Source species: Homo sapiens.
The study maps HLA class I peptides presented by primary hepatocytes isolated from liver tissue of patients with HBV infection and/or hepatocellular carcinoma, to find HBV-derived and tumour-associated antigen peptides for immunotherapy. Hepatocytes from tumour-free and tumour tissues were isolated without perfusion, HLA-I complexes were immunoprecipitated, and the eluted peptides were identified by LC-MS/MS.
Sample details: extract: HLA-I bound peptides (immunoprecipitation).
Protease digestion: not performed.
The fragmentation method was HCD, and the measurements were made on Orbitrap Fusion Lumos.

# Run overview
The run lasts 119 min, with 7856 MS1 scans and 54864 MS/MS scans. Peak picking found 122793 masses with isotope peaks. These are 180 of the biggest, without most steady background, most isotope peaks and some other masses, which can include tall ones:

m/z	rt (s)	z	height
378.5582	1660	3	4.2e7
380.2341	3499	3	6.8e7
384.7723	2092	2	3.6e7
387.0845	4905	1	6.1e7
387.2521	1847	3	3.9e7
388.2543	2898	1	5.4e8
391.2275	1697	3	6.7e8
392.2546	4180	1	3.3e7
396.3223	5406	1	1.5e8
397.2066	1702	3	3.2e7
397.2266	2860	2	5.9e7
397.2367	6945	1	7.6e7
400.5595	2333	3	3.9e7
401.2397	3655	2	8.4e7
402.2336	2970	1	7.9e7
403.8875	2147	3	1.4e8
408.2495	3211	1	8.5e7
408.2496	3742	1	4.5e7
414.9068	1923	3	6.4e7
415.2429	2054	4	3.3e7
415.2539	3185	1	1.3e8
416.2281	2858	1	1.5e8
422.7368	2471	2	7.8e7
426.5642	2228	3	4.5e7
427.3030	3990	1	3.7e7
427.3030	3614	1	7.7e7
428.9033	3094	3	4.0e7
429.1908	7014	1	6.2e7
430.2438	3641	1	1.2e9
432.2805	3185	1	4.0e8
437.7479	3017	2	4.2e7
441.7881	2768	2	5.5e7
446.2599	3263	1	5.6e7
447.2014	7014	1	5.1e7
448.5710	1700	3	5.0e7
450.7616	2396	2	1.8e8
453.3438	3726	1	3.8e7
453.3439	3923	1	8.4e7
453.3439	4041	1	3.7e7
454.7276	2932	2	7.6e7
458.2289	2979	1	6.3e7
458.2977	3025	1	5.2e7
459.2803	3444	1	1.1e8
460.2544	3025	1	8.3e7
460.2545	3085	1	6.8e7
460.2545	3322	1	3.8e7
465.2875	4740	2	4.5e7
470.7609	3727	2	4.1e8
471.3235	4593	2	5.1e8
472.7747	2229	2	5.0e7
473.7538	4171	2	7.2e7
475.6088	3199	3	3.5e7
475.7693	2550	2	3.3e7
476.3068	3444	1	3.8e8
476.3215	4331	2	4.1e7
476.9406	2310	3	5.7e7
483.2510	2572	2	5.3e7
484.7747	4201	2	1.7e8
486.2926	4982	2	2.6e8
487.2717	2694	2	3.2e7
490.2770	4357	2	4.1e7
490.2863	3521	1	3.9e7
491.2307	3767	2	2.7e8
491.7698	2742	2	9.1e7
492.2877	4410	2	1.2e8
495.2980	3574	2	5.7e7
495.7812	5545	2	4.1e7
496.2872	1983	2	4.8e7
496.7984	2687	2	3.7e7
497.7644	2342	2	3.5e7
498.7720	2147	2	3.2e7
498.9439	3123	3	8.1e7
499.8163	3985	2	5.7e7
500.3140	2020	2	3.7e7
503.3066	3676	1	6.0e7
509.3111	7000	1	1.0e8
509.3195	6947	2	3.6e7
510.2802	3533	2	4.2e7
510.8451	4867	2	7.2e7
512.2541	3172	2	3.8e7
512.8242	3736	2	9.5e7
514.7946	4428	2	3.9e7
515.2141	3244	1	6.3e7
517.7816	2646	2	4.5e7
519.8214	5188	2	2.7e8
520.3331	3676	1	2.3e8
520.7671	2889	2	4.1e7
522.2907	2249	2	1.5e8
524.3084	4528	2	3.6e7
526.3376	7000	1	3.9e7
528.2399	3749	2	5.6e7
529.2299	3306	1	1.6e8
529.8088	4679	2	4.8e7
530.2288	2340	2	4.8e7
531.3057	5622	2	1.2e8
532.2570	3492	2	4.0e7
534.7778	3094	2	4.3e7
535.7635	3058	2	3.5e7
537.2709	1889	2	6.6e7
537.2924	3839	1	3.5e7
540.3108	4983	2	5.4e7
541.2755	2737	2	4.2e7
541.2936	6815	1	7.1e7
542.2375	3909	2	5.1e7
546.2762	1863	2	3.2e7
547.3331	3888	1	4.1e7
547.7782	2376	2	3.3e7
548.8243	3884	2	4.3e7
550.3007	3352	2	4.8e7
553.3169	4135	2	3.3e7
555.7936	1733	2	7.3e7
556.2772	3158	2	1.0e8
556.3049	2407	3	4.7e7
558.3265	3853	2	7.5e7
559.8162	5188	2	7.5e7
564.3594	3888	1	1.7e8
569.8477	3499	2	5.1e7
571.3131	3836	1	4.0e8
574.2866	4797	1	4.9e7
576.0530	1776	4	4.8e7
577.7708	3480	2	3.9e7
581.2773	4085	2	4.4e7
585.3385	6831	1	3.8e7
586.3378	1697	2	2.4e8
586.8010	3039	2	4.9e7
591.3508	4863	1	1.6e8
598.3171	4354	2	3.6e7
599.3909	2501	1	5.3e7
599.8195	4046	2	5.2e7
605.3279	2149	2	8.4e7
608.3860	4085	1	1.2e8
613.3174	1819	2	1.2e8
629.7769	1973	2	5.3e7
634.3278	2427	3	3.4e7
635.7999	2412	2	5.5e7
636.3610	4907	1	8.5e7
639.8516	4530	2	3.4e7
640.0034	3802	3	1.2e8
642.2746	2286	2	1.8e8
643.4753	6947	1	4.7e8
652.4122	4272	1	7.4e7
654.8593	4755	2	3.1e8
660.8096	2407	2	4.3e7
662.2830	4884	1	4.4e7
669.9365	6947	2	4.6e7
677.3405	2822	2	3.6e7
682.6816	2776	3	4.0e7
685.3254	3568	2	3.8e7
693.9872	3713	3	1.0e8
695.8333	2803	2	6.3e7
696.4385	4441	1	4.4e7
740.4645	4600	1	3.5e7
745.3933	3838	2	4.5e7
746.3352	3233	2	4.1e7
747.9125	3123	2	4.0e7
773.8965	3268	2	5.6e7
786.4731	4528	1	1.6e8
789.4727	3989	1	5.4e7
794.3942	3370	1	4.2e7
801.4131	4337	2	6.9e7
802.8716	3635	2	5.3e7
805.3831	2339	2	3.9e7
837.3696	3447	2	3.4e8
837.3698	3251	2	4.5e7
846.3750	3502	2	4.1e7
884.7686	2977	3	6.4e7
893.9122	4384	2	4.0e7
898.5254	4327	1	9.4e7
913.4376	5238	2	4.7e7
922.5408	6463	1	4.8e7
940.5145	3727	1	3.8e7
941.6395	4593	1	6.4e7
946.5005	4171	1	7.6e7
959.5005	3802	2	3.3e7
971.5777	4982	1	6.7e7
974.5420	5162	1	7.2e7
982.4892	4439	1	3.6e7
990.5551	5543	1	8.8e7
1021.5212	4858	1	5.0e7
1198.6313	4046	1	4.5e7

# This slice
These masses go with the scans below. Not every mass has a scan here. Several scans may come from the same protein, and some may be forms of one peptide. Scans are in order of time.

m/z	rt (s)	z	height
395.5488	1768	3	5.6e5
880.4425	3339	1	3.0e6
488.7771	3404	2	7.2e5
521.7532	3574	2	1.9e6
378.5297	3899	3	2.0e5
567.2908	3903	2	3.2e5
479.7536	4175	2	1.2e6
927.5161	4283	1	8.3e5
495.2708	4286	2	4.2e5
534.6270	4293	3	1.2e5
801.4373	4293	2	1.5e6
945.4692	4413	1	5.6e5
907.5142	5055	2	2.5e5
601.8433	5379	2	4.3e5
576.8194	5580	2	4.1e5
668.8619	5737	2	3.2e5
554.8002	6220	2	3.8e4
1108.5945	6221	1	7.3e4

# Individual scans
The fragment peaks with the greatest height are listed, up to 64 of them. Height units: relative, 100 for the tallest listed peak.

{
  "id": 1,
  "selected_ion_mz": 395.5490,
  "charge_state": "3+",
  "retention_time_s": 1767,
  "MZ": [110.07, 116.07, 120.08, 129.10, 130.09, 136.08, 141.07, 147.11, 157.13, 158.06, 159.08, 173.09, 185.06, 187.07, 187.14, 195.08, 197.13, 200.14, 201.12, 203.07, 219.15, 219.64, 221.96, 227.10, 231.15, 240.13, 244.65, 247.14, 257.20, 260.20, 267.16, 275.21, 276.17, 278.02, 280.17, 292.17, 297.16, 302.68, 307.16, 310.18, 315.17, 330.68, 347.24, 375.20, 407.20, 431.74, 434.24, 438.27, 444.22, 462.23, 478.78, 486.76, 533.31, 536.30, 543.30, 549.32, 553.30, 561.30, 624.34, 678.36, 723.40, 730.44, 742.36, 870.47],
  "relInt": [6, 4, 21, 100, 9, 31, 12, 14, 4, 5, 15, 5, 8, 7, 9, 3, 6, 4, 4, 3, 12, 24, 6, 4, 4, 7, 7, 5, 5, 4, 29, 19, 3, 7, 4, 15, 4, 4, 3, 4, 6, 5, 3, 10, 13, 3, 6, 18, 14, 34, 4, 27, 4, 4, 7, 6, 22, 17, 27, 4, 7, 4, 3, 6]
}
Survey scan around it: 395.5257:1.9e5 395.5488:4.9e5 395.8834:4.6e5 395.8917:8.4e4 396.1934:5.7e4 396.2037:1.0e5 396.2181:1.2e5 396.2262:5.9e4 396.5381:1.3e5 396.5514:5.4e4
ID: GEKFVADYKK
Conf.: confident, 99%
Not ruled out: none found
Protein: Retinol dehydrogenase 16 (RDH16, O75452)
Fragment matches: imm F = 120.08 | y1-H2O = 129.10 | y1-NH3 = 130.09 | imm Y = 136.08 | y1 = 147.11 | a2 = 159.08 | b2 = 187.07 | internal FV-CO = 219.15 | y3(2+) = 219.64 | internal FV = 247.14 | y2-H2O = 257.20 | y2 = 275.21 | internal KF = 276.17 | internal YK = 292.17 | b3-H2O = 297.16 | b3 = 315.17 | a4 = 434.24 | y3 = 438.27 | b4-H2O = 444.22 | b4 = 462.23 | a5 = 533.31 | y4 = 553.30 | b5 = 561.30 | y5 = 624.34 | y6 = 723.40 | y7 = 870.47

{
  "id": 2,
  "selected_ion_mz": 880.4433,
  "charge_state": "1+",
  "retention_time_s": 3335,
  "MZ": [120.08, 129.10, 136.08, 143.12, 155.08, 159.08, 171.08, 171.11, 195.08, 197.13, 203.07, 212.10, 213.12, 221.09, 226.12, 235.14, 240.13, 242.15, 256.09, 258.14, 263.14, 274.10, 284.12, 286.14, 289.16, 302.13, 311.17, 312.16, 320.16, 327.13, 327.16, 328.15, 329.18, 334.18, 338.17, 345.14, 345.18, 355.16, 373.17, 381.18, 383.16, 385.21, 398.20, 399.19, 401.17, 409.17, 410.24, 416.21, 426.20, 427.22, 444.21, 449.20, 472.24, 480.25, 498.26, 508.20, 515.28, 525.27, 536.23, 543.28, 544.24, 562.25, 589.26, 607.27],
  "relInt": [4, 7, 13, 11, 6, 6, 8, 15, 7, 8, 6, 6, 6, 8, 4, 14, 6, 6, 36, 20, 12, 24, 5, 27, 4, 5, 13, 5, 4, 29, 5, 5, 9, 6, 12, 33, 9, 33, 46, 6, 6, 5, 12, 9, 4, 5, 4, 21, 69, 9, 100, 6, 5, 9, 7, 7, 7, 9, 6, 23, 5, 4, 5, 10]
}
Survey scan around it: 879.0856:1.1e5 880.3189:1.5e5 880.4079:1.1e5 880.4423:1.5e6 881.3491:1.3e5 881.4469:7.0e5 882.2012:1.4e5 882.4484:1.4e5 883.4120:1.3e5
ID: AVDSAVYGV
Conf.: confident, 99%
Not ruled out: none found
Protein: Complement C5 (C5, P01031)
Fragment matches: imm Y = 136.08 | a2 = 143.12 | internal SA = 159.08 | b2 = 171.11 | internal DS = 203.07 | internal YG = 221.09 | internal VY-CO = 235.14 | internal DSA-H2O = 256.09 | a3 = 258.14 | internal VY = 263.14 | internal DSA = 274.10 | internal VDS-H2O = 284.12 | b3 = 286.14 | internal VDS = 302.13 | y3-H2O = 320.16 | internal AVY = 334.18 | y3 = 338.17 | a4 = 345.18 | b4-H2O = 355.16 | b4 = 373.17 | a5 = 416.21 | b5-H2O = 426.20 | b5 = 444.21 | a6 = 515.28 | b6-H2O = 525.27 | b6 = 543.28

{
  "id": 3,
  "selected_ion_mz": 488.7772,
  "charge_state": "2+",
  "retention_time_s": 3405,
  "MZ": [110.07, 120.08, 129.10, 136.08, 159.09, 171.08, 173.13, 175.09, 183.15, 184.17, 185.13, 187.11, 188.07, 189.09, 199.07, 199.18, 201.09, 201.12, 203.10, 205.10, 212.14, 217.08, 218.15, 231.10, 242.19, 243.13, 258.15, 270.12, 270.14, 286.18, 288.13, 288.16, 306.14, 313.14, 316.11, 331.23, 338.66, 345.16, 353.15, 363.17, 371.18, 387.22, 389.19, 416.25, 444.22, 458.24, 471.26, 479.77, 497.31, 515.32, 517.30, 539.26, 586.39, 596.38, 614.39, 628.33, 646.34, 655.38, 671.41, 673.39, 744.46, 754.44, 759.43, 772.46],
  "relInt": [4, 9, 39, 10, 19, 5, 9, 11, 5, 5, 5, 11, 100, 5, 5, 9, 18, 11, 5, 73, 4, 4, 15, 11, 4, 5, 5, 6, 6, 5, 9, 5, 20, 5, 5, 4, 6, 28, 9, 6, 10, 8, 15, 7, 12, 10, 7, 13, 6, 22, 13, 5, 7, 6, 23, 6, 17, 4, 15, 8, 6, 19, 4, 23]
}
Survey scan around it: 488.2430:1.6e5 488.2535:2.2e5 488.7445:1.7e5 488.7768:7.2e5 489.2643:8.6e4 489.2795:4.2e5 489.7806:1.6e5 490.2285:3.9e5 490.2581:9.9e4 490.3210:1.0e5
ID: KTSVVVGTW
Conf.: confident, 99%
Not ruled out: none found
Protein: Endoplasmic reticulum lectin 1 (ERLEC1, Q96DZ1)
Fragment matches: imm W = 159.09 | y1 = 205.10 | b2-H2O = 212.14 | internal VGT = 258.15 | internal TSV-H2O = 270.14 | internal SVV = 286.18 | y2-H2O = 288.13 | internal TSV = 288.16 | y2 = 306.14 | y3-H2O = 345.16 | y3 = 363.17 | internal TSVV = 387.22 | b4 = 416.25 | y4-H2O = 444.22 | prec-H2O(2+) = 479.77 | b5-H2O = 497.31 | b5 = 515.32 | a6 = 586.39 | b6-H2O = 596.38 | b6 = 614.39 | b7 = 671.41 | a8 = 744.46 | b8-H2O = 754.44 | b8 = 772.46

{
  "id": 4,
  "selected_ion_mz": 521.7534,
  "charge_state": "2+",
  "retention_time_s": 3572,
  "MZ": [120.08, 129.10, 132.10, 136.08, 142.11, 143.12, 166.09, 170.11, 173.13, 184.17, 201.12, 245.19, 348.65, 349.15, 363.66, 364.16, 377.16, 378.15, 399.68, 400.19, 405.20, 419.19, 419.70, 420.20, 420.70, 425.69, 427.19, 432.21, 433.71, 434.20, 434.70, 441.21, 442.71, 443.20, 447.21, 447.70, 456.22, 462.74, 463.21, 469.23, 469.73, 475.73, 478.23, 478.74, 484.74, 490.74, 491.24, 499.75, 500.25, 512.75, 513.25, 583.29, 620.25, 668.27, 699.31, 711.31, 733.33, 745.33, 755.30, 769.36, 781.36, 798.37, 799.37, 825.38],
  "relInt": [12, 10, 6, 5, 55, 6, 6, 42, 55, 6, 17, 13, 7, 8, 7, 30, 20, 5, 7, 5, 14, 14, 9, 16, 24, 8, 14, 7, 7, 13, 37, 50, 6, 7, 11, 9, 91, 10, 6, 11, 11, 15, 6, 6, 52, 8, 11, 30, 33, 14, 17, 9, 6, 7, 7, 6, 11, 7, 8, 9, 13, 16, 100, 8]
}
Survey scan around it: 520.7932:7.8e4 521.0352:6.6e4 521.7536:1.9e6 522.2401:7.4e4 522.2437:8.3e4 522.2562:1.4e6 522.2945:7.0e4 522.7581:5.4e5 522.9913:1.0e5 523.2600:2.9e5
ID: unknown

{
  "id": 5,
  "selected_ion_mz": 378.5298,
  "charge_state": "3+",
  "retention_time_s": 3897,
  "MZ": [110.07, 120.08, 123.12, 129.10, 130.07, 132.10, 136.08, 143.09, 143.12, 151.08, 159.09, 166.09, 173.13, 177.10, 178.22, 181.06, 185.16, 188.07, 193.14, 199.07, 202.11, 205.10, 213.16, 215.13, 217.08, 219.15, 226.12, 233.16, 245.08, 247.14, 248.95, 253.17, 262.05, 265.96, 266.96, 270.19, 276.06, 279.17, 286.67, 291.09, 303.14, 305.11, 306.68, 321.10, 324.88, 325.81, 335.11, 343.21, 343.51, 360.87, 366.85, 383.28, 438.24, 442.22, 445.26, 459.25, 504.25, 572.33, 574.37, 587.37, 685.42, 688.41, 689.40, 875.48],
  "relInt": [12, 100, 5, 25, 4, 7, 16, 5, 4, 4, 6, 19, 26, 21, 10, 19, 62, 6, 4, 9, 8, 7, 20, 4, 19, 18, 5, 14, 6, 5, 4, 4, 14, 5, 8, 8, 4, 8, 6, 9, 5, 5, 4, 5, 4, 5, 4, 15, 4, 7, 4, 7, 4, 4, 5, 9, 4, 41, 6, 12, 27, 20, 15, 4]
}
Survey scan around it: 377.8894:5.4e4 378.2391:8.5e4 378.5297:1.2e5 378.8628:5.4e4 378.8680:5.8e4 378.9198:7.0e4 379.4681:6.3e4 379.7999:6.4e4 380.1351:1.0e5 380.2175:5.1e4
ID: DEGFIIRHF
Conf.: confident, 99%
Not ruled out: none found
Protein: Unconventional myosin-VI (MYO6, Q9UM54)
Fragment matches: imm H = 110.07 | imm F = 120.08 | y1 = 166.09 | a2 = 217.08 | b2 = 245.08 | y4(2+) = 286.67 | y2 = 303.14 | y5(2+) = 343.21 | internal IIR = 383.28 | y3-NH3 = 442.22 | y7(2+) = 445.26 | y3 = 459.25 | y4 = 572.33 | y5 = 685.42

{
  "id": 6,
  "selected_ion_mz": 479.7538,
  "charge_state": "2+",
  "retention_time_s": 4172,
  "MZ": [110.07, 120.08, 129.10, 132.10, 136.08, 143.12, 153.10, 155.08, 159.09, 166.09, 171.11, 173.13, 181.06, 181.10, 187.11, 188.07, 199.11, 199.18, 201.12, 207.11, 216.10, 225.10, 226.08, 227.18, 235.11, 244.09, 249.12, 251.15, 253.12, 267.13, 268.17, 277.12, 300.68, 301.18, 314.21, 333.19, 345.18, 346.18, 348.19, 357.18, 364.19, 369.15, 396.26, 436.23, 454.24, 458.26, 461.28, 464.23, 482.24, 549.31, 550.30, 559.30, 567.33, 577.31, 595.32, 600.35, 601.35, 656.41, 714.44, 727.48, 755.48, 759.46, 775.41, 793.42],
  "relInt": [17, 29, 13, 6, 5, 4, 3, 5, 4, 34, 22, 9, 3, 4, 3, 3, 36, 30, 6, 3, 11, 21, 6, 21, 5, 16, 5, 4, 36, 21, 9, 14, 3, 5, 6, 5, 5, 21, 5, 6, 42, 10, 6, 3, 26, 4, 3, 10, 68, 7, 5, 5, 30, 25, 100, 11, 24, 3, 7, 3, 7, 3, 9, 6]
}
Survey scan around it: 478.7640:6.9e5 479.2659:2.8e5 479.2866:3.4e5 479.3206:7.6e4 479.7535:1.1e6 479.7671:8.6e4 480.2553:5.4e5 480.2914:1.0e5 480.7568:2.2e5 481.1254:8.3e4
ID: HSSGILPTF
Conf.: confident, 99%
Not ruled out: none found
Protein: Protein capicua homolog (CIC, Q96RK0)
Fragment matches: imm H = 110.07 | imm F = 120.08 | internal GI-CO = 143.12 | y1 = 166.09 | internal GI = 171.11 | internal PT-H2O = 181.10 | internal PT = 199.11 | internal IL-CO = 199.18 | b2 = 225.10 | internal IL = 227.18 | y2-H2O = 249.12 | y2 = 267.13 | internal SSGI = 345.18 | y3-H2O = 346.18 | y3 = 364.19 | b4 = 369.15 | a5 = 454.24 | b5-H2O = 464.23 | b5 = 482.24 | a6 = 567.33 | b6-H2O = 577.31 | b6 = 595.32 | b8-H2O = 775.41 | b8 = 793.42

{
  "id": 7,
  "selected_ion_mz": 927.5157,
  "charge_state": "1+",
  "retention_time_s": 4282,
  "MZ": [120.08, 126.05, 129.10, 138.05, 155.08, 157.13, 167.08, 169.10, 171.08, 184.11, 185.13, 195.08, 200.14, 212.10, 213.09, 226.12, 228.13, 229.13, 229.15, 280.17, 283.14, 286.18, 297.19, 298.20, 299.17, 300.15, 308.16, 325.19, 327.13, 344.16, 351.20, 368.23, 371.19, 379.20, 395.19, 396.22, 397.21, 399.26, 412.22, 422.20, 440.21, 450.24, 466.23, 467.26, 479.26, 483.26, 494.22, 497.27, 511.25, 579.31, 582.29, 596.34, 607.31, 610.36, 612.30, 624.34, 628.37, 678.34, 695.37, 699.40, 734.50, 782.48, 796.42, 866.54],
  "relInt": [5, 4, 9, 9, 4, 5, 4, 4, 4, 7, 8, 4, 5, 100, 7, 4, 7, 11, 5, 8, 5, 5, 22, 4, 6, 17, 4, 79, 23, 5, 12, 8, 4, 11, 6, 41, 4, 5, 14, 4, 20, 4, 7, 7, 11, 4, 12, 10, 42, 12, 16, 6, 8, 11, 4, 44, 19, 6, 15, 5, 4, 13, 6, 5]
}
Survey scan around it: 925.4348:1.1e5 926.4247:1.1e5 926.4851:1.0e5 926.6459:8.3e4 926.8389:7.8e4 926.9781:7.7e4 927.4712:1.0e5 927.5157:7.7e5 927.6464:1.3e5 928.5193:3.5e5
ID: ALDPNIATL
Conf.: confident, 99%
Not ruled out: none found
Protein: Splicing regulatory glutamine/lysine-rich protein 1 (SREK1, Q8WXA9)
Fragment matches: a2 = 157.13 | b2 = 185.13 | y3-H2O = 286.18 | internal NIA = 299.17 | b3 = 300.15 | internal PNI = 325.19 | internal DPN = 327.13 | b4-H2O = 379.20 | internal PNIA = 396.22 | b4 = 397.21 | y4-H2O = 399.26 | internal LDPN = 440.21 | a5 = 483.26 | b5-NH3 = 494.22 | internal PNIAT = 497.27 | b5 = 511.25 | a6 = 596.34 | b6-NH3 = 607.31 | y6-H2O = 610.36 | b6 = 624.34 | y6 = 628.37 | b7-NH3 = 678.34 | b7 = 695.37 | b8 = 796.42

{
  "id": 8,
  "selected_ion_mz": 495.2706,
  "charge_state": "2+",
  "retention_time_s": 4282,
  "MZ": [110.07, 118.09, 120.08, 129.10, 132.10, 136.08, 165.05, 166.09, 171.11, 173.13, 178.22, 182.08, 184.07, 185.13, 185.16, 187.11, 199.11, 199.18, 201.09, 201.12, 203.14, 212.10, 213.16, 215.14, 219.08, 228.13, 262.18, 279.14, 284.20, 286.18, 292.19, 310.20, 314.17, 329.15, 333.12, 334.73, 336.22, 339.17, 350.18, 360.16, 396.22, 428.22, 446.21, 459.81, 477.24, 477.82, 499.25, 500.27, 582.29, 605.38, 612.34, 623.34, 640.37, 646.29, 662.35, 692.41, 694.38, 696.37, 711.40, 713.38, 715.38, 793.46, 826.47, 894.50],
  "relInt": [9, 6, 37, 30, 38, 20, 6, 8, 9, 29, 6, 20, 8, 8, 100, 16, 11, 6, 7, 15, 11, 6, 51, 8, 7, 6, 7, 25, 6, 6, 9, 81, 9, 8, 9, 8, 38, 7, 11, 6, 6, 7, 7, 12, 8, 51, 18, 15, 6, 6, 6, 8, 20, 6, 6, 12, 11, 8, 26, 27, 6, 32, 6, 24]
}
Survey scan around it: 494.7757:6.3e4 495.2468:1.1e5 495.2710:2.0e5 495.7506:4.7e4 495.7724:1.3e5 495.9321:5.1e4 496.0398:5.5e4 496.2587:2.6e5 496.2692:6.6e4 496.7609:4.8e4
ID: VLAELNAM[Oxidation]L
Conf.: confident, 99%
Not ruled out: none found
Protein: Beta-2-syntrophin (SNTB2, Q13425)
Fragment matches: y1 = 132.10 | a2 = 185.16 | b2 = 213.16 | y2-CH4SO = 215.14 | y2 = 279.14 | b3 = 284.20 | y3-CH4SO = 286.18 | internal LAE = 314.17 | internal NAM[Oxidation] = 333.12 | y3 = 350.18 | internal AELN = 428.22 | y4-H2O = 446.21 | b6-NH3 = 623.34 | b6 = 640.37 | b7-NH3 = 694.38 | b7 = 711.40 | y7-CH4SO = 713.38 | y8-CH4SO = 826.47

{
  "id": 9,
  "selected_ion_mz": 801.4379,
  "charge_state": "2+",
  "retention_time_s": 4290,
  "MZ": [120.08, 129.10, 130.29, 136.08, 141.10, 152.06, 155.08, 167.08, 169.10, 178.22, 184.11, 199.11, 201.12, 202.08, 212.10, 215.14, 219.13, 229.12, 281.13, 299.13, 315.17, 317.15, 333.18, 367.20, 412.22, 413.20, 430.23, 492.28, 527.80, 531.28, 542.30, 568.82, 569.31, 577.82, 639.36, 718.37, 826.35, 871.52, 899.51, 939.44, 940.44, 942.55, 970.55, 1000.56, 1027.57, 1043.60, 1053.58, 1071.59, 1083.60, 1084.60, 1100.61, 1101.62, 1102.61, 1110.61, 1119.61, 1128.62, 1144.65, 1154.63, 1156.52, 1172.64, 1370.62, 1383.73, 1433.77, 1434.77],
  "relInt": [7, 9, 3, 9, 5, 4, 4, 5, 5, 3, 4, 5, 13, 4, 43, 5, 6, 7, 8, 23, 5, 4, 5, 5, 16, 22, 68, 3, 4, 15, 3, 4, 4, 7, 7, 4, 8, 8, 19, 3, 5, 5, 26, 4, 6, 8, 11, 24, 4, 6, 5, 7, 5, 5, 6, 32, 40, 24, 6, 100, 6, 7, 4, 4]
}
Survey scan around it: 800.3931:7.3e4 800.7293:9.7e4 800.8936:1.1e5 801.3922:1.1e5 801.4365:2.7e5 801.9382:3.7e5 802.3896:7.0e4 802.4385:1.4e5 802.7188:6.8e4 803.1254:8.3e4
ID: APSNLRFLATTPNSL
Conf.: confident, 99%
Not ruled out: none found
Protein: Fibronectin (FN1, P02751)
Fragment matches: imm F = 120.08 | a2 = 141.10 | b2 = 169.10 | internal PN-CO = 184.11 | internal TP = 199.11 | y2-H2O = 201.12 | internal SN = 202.08 | internal PN = 212.10 | y2 = 219.13 | internal PSN-H2O = 281.13 | internal PSN = 299.13 | y3-H2O = 315.17 | y3 = 333.18 | y4-H2O = 412.22 | y4-NH3 = 413.20 | y4 = 430.23 | y5 = 531.28 | b11-H2O(2+) = 577.82 | b6 = 639.36 | a8 = 871.52 | b8 = 899.51 | a9 = 942.55 | b9 = 970.55 | a10 = 1043.60 | b10-H2O = 1053.58 | b10 = 1071.59 | y10 = 1119.61 | a11 = 1144.65 | b11-H2O = 1154.63 | b11 = 1172.64 | b13 = 1383.73 | y13 = 1433.77 | y13 13C = 1434.77

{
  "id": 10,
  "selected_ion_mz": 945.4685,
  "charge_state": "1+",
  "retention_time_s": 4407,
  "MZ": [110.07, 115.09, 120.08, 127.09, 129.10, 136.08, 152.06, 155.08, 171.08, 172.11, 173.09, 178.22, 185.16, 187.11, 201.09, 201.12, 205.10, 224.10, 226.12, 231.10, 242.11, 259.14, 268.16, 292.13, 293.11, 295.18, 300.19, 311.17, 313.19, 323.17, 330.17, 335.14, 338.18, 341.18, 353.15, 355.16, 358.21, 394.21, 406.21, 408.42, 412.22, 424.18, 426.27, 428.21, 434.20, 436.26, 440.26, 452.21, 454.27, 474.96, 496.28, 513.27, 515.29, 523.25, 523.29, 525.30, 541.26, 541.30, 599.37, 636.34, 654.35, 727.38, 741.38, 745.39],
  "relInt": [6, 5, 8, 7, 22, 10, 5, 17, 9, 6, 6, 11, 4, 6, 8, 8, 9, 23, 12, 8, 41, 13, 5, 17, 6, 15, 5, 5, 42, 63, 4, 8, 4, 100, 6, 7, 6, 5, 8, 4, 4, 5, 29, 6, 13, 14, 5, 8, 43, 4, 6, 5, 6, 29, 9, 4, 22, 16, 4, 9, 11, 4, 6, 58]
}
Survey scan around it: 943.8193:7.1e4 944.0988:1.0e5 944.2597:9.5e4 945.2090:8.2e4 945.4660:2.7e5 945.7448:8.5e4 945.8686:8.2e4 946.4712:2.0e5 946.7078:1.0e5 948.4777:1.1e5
ID: AEPGSVISW
Conf.: confident, 99%
Not ruled out: none found
Protein: Leukocyte immunoglobulin-like receptor subfamily B member 3 (LILRB3, O75022) (or a close relative)
Fragment matches: a2 = 173.09 | b2 = 201.09 | y1 = 205.10 | internal PGS-H2O = 224.10 | internal PGS = 242.11 | y2 = 292.13 | internal SVI = 300.19 | internal PGSV = 341.18 | b4 = 355.16 | b5-H2O = 424.18 | internal PGSVI = 454.27 | a6 = 513.27 | b6-H2O = 523.25 | b6 = 541.26 | internal PGSVIS = 541.30 | b7-H2O = 636.34 | b7 = 654.35 | y7-H2O = 727.38 | b8 = 741.38 | y7 = 745.39

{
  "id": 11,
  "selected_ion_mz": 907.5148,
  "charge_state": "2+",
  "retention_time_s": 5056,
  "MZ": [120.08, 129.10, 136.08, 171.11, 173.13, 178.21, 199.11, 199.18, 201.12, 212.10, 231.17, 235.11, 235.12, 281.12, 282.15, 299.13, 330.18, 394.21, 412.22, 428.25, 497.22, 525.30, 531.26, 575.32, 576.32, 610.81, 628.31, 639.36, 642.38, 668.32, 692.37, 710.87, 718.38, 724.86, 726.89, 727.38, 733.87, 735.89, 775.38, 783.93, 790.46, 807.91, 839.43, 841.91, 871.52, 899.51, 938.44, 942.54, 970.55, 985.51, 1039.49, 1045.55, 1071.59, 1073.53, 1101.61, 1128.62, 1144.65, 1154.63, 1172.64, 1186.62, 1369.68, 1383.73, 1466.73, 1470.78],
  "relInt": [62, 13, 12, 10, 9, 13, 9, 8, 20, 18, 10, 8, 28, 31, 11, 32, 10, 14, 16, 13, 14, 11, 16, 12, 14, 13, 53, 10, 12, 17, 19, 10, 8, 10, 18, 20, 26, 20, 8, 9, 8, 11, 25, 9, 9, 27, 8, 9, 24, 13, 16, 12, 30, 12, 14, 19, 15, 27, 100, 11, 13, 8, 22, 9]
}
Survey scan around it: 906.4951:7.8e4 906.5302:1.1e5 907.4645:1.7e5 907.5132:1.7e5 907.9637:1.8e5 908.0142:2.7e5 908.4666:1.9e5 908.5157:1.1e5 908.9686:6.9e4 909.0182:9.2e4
Compared with scan 9, the neutral mass is about 212.15 Da heavier. Shared peaks include that scan's b6, b8, b9, b10, b11 and b13. Moved by the same mass: that scan's y4 to 642.38 (y6 here).
ID: APSNLRFLATTPNSLLV
Conf.: confident, 99%
Not ruled out: none found
Protein: Fibronectin (FN1, P02751)
Fragment matches: imm F = 120.08 | y2 = 231.17 | internal PSN-H2O = 281.12 | internal PSN = 299.13 | internal PSNL = 412.22 | internal NSLL = 428.25 | internal PNSLL = 525.30 | b6 = 639.36 | y6 = 642.38 | b13(2+) = 692.37 | b14-H2O(2+) = 726.89 | b14-H2O(2+) 13C = 727.38 | b14(2+) = 735.89 | a8 = 871.52 | b8 = 899.51 | b9 = 970.55 | b10 = 1071.59 | a11 = 1144.65 | b11-H2O = 1154.63 | b11 = 1172.64 | b13 = 1383.73 | b14 = 1470.78

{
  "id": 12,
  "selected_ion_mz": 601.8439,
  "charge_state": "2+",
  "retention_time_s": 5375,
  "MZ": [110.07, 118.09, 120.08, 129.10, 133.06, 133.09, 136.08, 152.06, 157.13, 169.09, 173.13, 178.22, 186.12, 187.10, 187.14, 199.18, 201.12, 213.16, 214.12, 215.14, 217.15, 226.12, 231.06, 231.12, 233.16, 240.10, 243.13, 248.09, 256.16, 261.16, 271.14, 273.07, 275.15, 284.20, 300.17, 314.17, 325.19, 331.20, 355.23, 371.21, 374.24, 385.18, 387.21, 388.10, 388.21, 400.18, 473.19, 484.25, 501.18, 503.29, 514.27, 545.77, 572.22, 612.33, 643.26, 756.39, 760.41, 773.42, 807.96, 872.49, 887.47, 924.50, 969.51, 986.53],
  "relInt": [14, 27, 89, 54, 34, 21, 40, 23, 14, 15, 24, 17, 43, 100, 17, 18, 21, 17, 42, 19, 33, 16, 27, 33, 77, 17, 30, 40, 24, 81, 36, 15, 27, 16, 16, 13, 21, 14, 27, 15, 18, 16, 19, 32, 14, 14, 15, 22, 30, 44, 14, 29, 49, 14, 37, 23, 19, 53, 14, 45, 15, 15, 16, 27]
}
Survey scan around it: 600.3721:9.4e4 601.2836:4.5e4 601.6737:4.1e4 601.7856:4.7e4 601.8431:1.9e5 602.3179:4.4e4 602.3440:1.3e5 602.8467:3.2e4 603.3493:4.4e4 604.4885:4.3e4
ID: FLIEVNGVNVV
Conf.: confident, 99%
Not ruled out: none found
Protein: SH3 and multiple ankyrin repeat domains protein 3 (SHANK3, Q9BYB0)
Fragment matches: y1 = 118.09 | imm F = 120.08 | y2 = 217.15 | a2 = 233.16 | b2 = 261.16 | internal VNG = 271.14 | y3-NH3 = 314.17 | y3 = 331.20 | b3 = 374.24 | internal NGVN = 385.18 | internal EVNG = 400.18 | b4 = 503.29 | b7-NH3 = 756.39 | b7 = 773.42 | b8 = 872.49 | b9-NH3 = 969.51 | b9 = 986.53

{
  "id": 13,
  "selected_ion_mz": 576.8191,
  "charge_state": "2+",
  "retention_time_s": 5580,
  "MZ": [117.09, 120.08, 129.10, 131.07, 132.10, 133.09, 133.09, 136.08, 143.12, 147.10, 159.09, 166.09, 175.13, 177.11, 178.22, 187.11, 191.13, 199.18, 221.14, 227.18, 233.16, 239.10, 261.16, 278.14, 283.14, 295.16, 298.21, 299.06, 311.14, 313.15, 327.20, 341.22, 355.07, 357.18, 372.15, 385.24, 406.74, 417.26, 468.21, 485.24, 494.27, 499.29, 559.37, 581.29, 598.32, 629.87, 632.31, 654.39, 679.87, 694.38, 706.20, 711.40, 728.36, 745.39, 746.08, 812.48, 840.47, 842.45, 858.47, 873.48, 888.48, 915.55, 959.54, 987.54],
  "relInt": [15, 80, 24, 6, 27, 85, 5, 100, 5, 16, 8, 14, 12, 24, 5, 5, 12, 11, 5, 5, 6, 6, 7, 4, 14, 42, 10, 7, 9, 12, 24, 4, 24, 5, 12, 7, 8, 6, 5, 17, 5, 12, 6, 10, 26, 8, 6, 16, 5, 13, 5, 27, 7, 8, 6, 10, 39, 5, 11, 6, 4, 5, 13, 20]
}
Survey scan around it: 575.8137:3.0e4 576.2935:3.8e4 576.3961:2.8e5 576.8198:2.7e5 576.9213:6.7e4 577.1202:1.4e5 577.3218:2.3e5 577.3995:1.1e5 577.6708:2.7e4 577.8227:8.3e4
ID: ILNEQIFYI
Conf.: confident, 99%
Not ruled out: none found
Protein: Zinc finger protein 662 (ZNF662, Q6ZS27)
Fragment matches: imm F = 120.08 | y1 = 132.10 | imm Y = 136.08 | a2 = 199.18 | b2 = 227.18 | internal IF-CO = 233.16 | internal IF = 261.16 | internal FY-CO = 283.14 | y2 = 295.16 | internal FY = 311.14 | b3 = 341.22 | internal LNE = 357.18 | internal NEQ = 372.15 | internal LNEQ = 485.24 | b5-NH3 = 581.29 | b5 = 598.32 | b6-NH3 = 694.38 | b6 = 711.40 | b7 = 858.47

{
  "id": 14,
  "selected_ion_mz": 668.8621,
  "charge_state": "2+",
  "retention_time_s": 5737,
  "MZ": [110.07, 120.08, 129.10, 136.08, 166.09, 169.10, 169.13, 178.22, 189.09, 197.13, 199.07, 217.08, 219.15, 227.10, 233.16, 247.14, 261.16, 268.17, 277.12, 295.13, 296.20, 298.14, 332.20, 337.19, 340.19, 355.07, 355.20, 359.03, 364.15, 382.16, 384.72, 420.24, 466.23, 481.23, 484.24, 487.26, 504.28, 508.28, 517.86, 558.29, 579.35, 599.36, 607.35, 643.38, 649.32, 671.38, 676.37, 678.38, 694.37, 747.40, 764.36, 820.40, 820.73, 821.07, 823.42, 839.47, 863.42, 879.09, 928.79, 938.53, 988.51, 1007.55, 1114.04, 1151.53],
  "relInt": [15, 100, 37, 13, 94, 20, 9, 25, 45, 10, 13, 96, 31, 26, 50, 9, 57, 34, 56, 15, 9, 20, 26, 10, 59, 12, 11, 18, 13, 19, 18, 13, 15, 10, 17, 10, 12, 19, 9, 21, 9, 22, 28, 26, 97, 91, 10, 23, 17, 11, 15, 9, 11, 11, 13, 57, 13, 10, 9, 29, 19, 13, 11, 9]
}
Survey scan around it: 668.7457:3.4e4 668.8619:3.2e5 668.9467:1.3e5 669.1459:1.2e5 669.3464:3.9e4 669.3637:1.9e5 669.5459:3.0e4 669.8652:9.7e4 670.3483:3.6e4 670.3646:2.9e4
ID: no reliable match

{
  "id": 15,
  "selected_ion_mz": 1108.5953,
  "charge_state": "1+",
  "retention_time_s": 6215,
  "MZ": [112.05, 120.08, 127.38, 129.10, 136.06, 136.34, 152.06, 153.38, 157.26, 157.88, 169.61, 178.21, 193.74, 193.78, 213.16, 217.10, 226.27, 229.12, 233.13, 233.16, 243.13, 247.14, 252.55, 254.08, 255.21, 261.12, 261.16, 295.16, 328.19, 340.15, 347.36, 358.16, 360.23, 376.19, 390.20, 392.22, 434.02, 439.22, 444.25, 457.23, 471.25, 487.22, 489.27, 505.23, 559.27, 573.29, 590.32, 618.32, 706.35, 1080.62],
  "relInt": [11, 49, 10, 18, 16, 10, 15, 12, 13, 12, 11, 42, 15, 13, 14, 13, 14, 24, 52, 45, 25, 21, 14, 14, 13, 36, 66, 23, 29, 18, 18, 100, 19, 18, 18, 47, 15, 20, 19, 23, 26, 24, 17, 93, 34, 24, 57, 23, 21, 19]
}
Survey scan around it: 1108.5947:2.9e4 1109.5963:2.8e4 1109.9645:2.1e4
ID: FLEDLVPYL
Conf.: confident, 99%
Not ruled out: none found
Protein: Conserved oligomeric Golgi complex subunit 8 (COG8, Q96MW5)
Fragment matches: imm F = 120.08 | a2 = 233.16 | b2 = 261.16 | y2 = 295.16 | internal DLV = 328.19 | internal LED-H2O = 340.15 | internal LED = 358.16 | b3 = 390.20 | y3 = 392.22 | internal EDLV = 457.23 | internal LEDL = 471.25 | b4-H2O = 487.22 | b4 = 505.23 | a5 = 590.32 | b5 = 618.32

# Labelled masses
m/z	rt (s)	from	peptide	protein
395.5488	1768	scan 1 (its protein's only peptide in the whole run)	GEKFVADYKK	RDH16 (rests on one peptide)
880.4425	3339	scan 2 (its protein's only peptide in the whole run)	AVDSAVYGV	C5 (rests on one peptide)
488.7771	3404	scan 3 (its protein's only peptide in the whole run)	KTSVVVGTW	ERLEC1 (rests on one peptide)
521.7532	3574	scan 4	unknown	-
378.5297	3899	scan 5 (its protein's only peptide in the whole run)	DEGFIIRHF	MYO6 (rests on one peptide)
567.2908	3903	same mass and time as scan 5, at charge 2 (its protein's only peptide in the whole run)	DEGFIIRHF	MYO6 (rests on one peptide)
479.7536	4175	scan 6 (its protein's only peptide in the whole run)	HSSGILPTF	CIC (rests on one peptide)
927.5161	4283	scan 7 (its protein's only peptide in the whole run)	ALDPNIATL	SREK1 (rests on one peptide)
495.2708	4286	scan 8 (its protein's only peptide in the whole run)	VLAELNAM[Oxidation]L	SNTB2 (rests on one peptide)
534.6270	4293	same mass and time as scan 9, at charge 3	APSNLRFLATTPNSL	FN1
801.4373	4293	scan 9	APSNLRFLATTPNSL	FN1
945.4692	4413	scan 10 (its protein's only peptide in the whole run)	AEPGSVISW	LILRB3 (or a close relative) (rests on one peptide)
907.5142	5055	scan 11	APSNLRFLATTPNSLLV	FN1
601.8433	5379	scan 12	FLIEVNGVNVV	SHANK3
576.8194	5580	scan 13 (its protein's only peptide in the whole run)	ILNEQIFYI	ZNF662 (rests on one peptide)
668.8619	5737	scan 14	unknown	-
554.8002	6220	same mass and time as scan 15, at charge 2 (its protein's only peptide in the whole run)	FLEDLVPYL	COG8 (rests on one peptide)
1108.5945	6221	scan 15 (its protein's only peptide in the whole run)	FLEDLVPYL	COG8 (rests on one peptide)

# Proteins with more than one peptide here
- Scans 9 and 11: 2 peptides of Fibronectin (FN1, P02751). These scans cover residues 1996-2012 of its 2477 residues.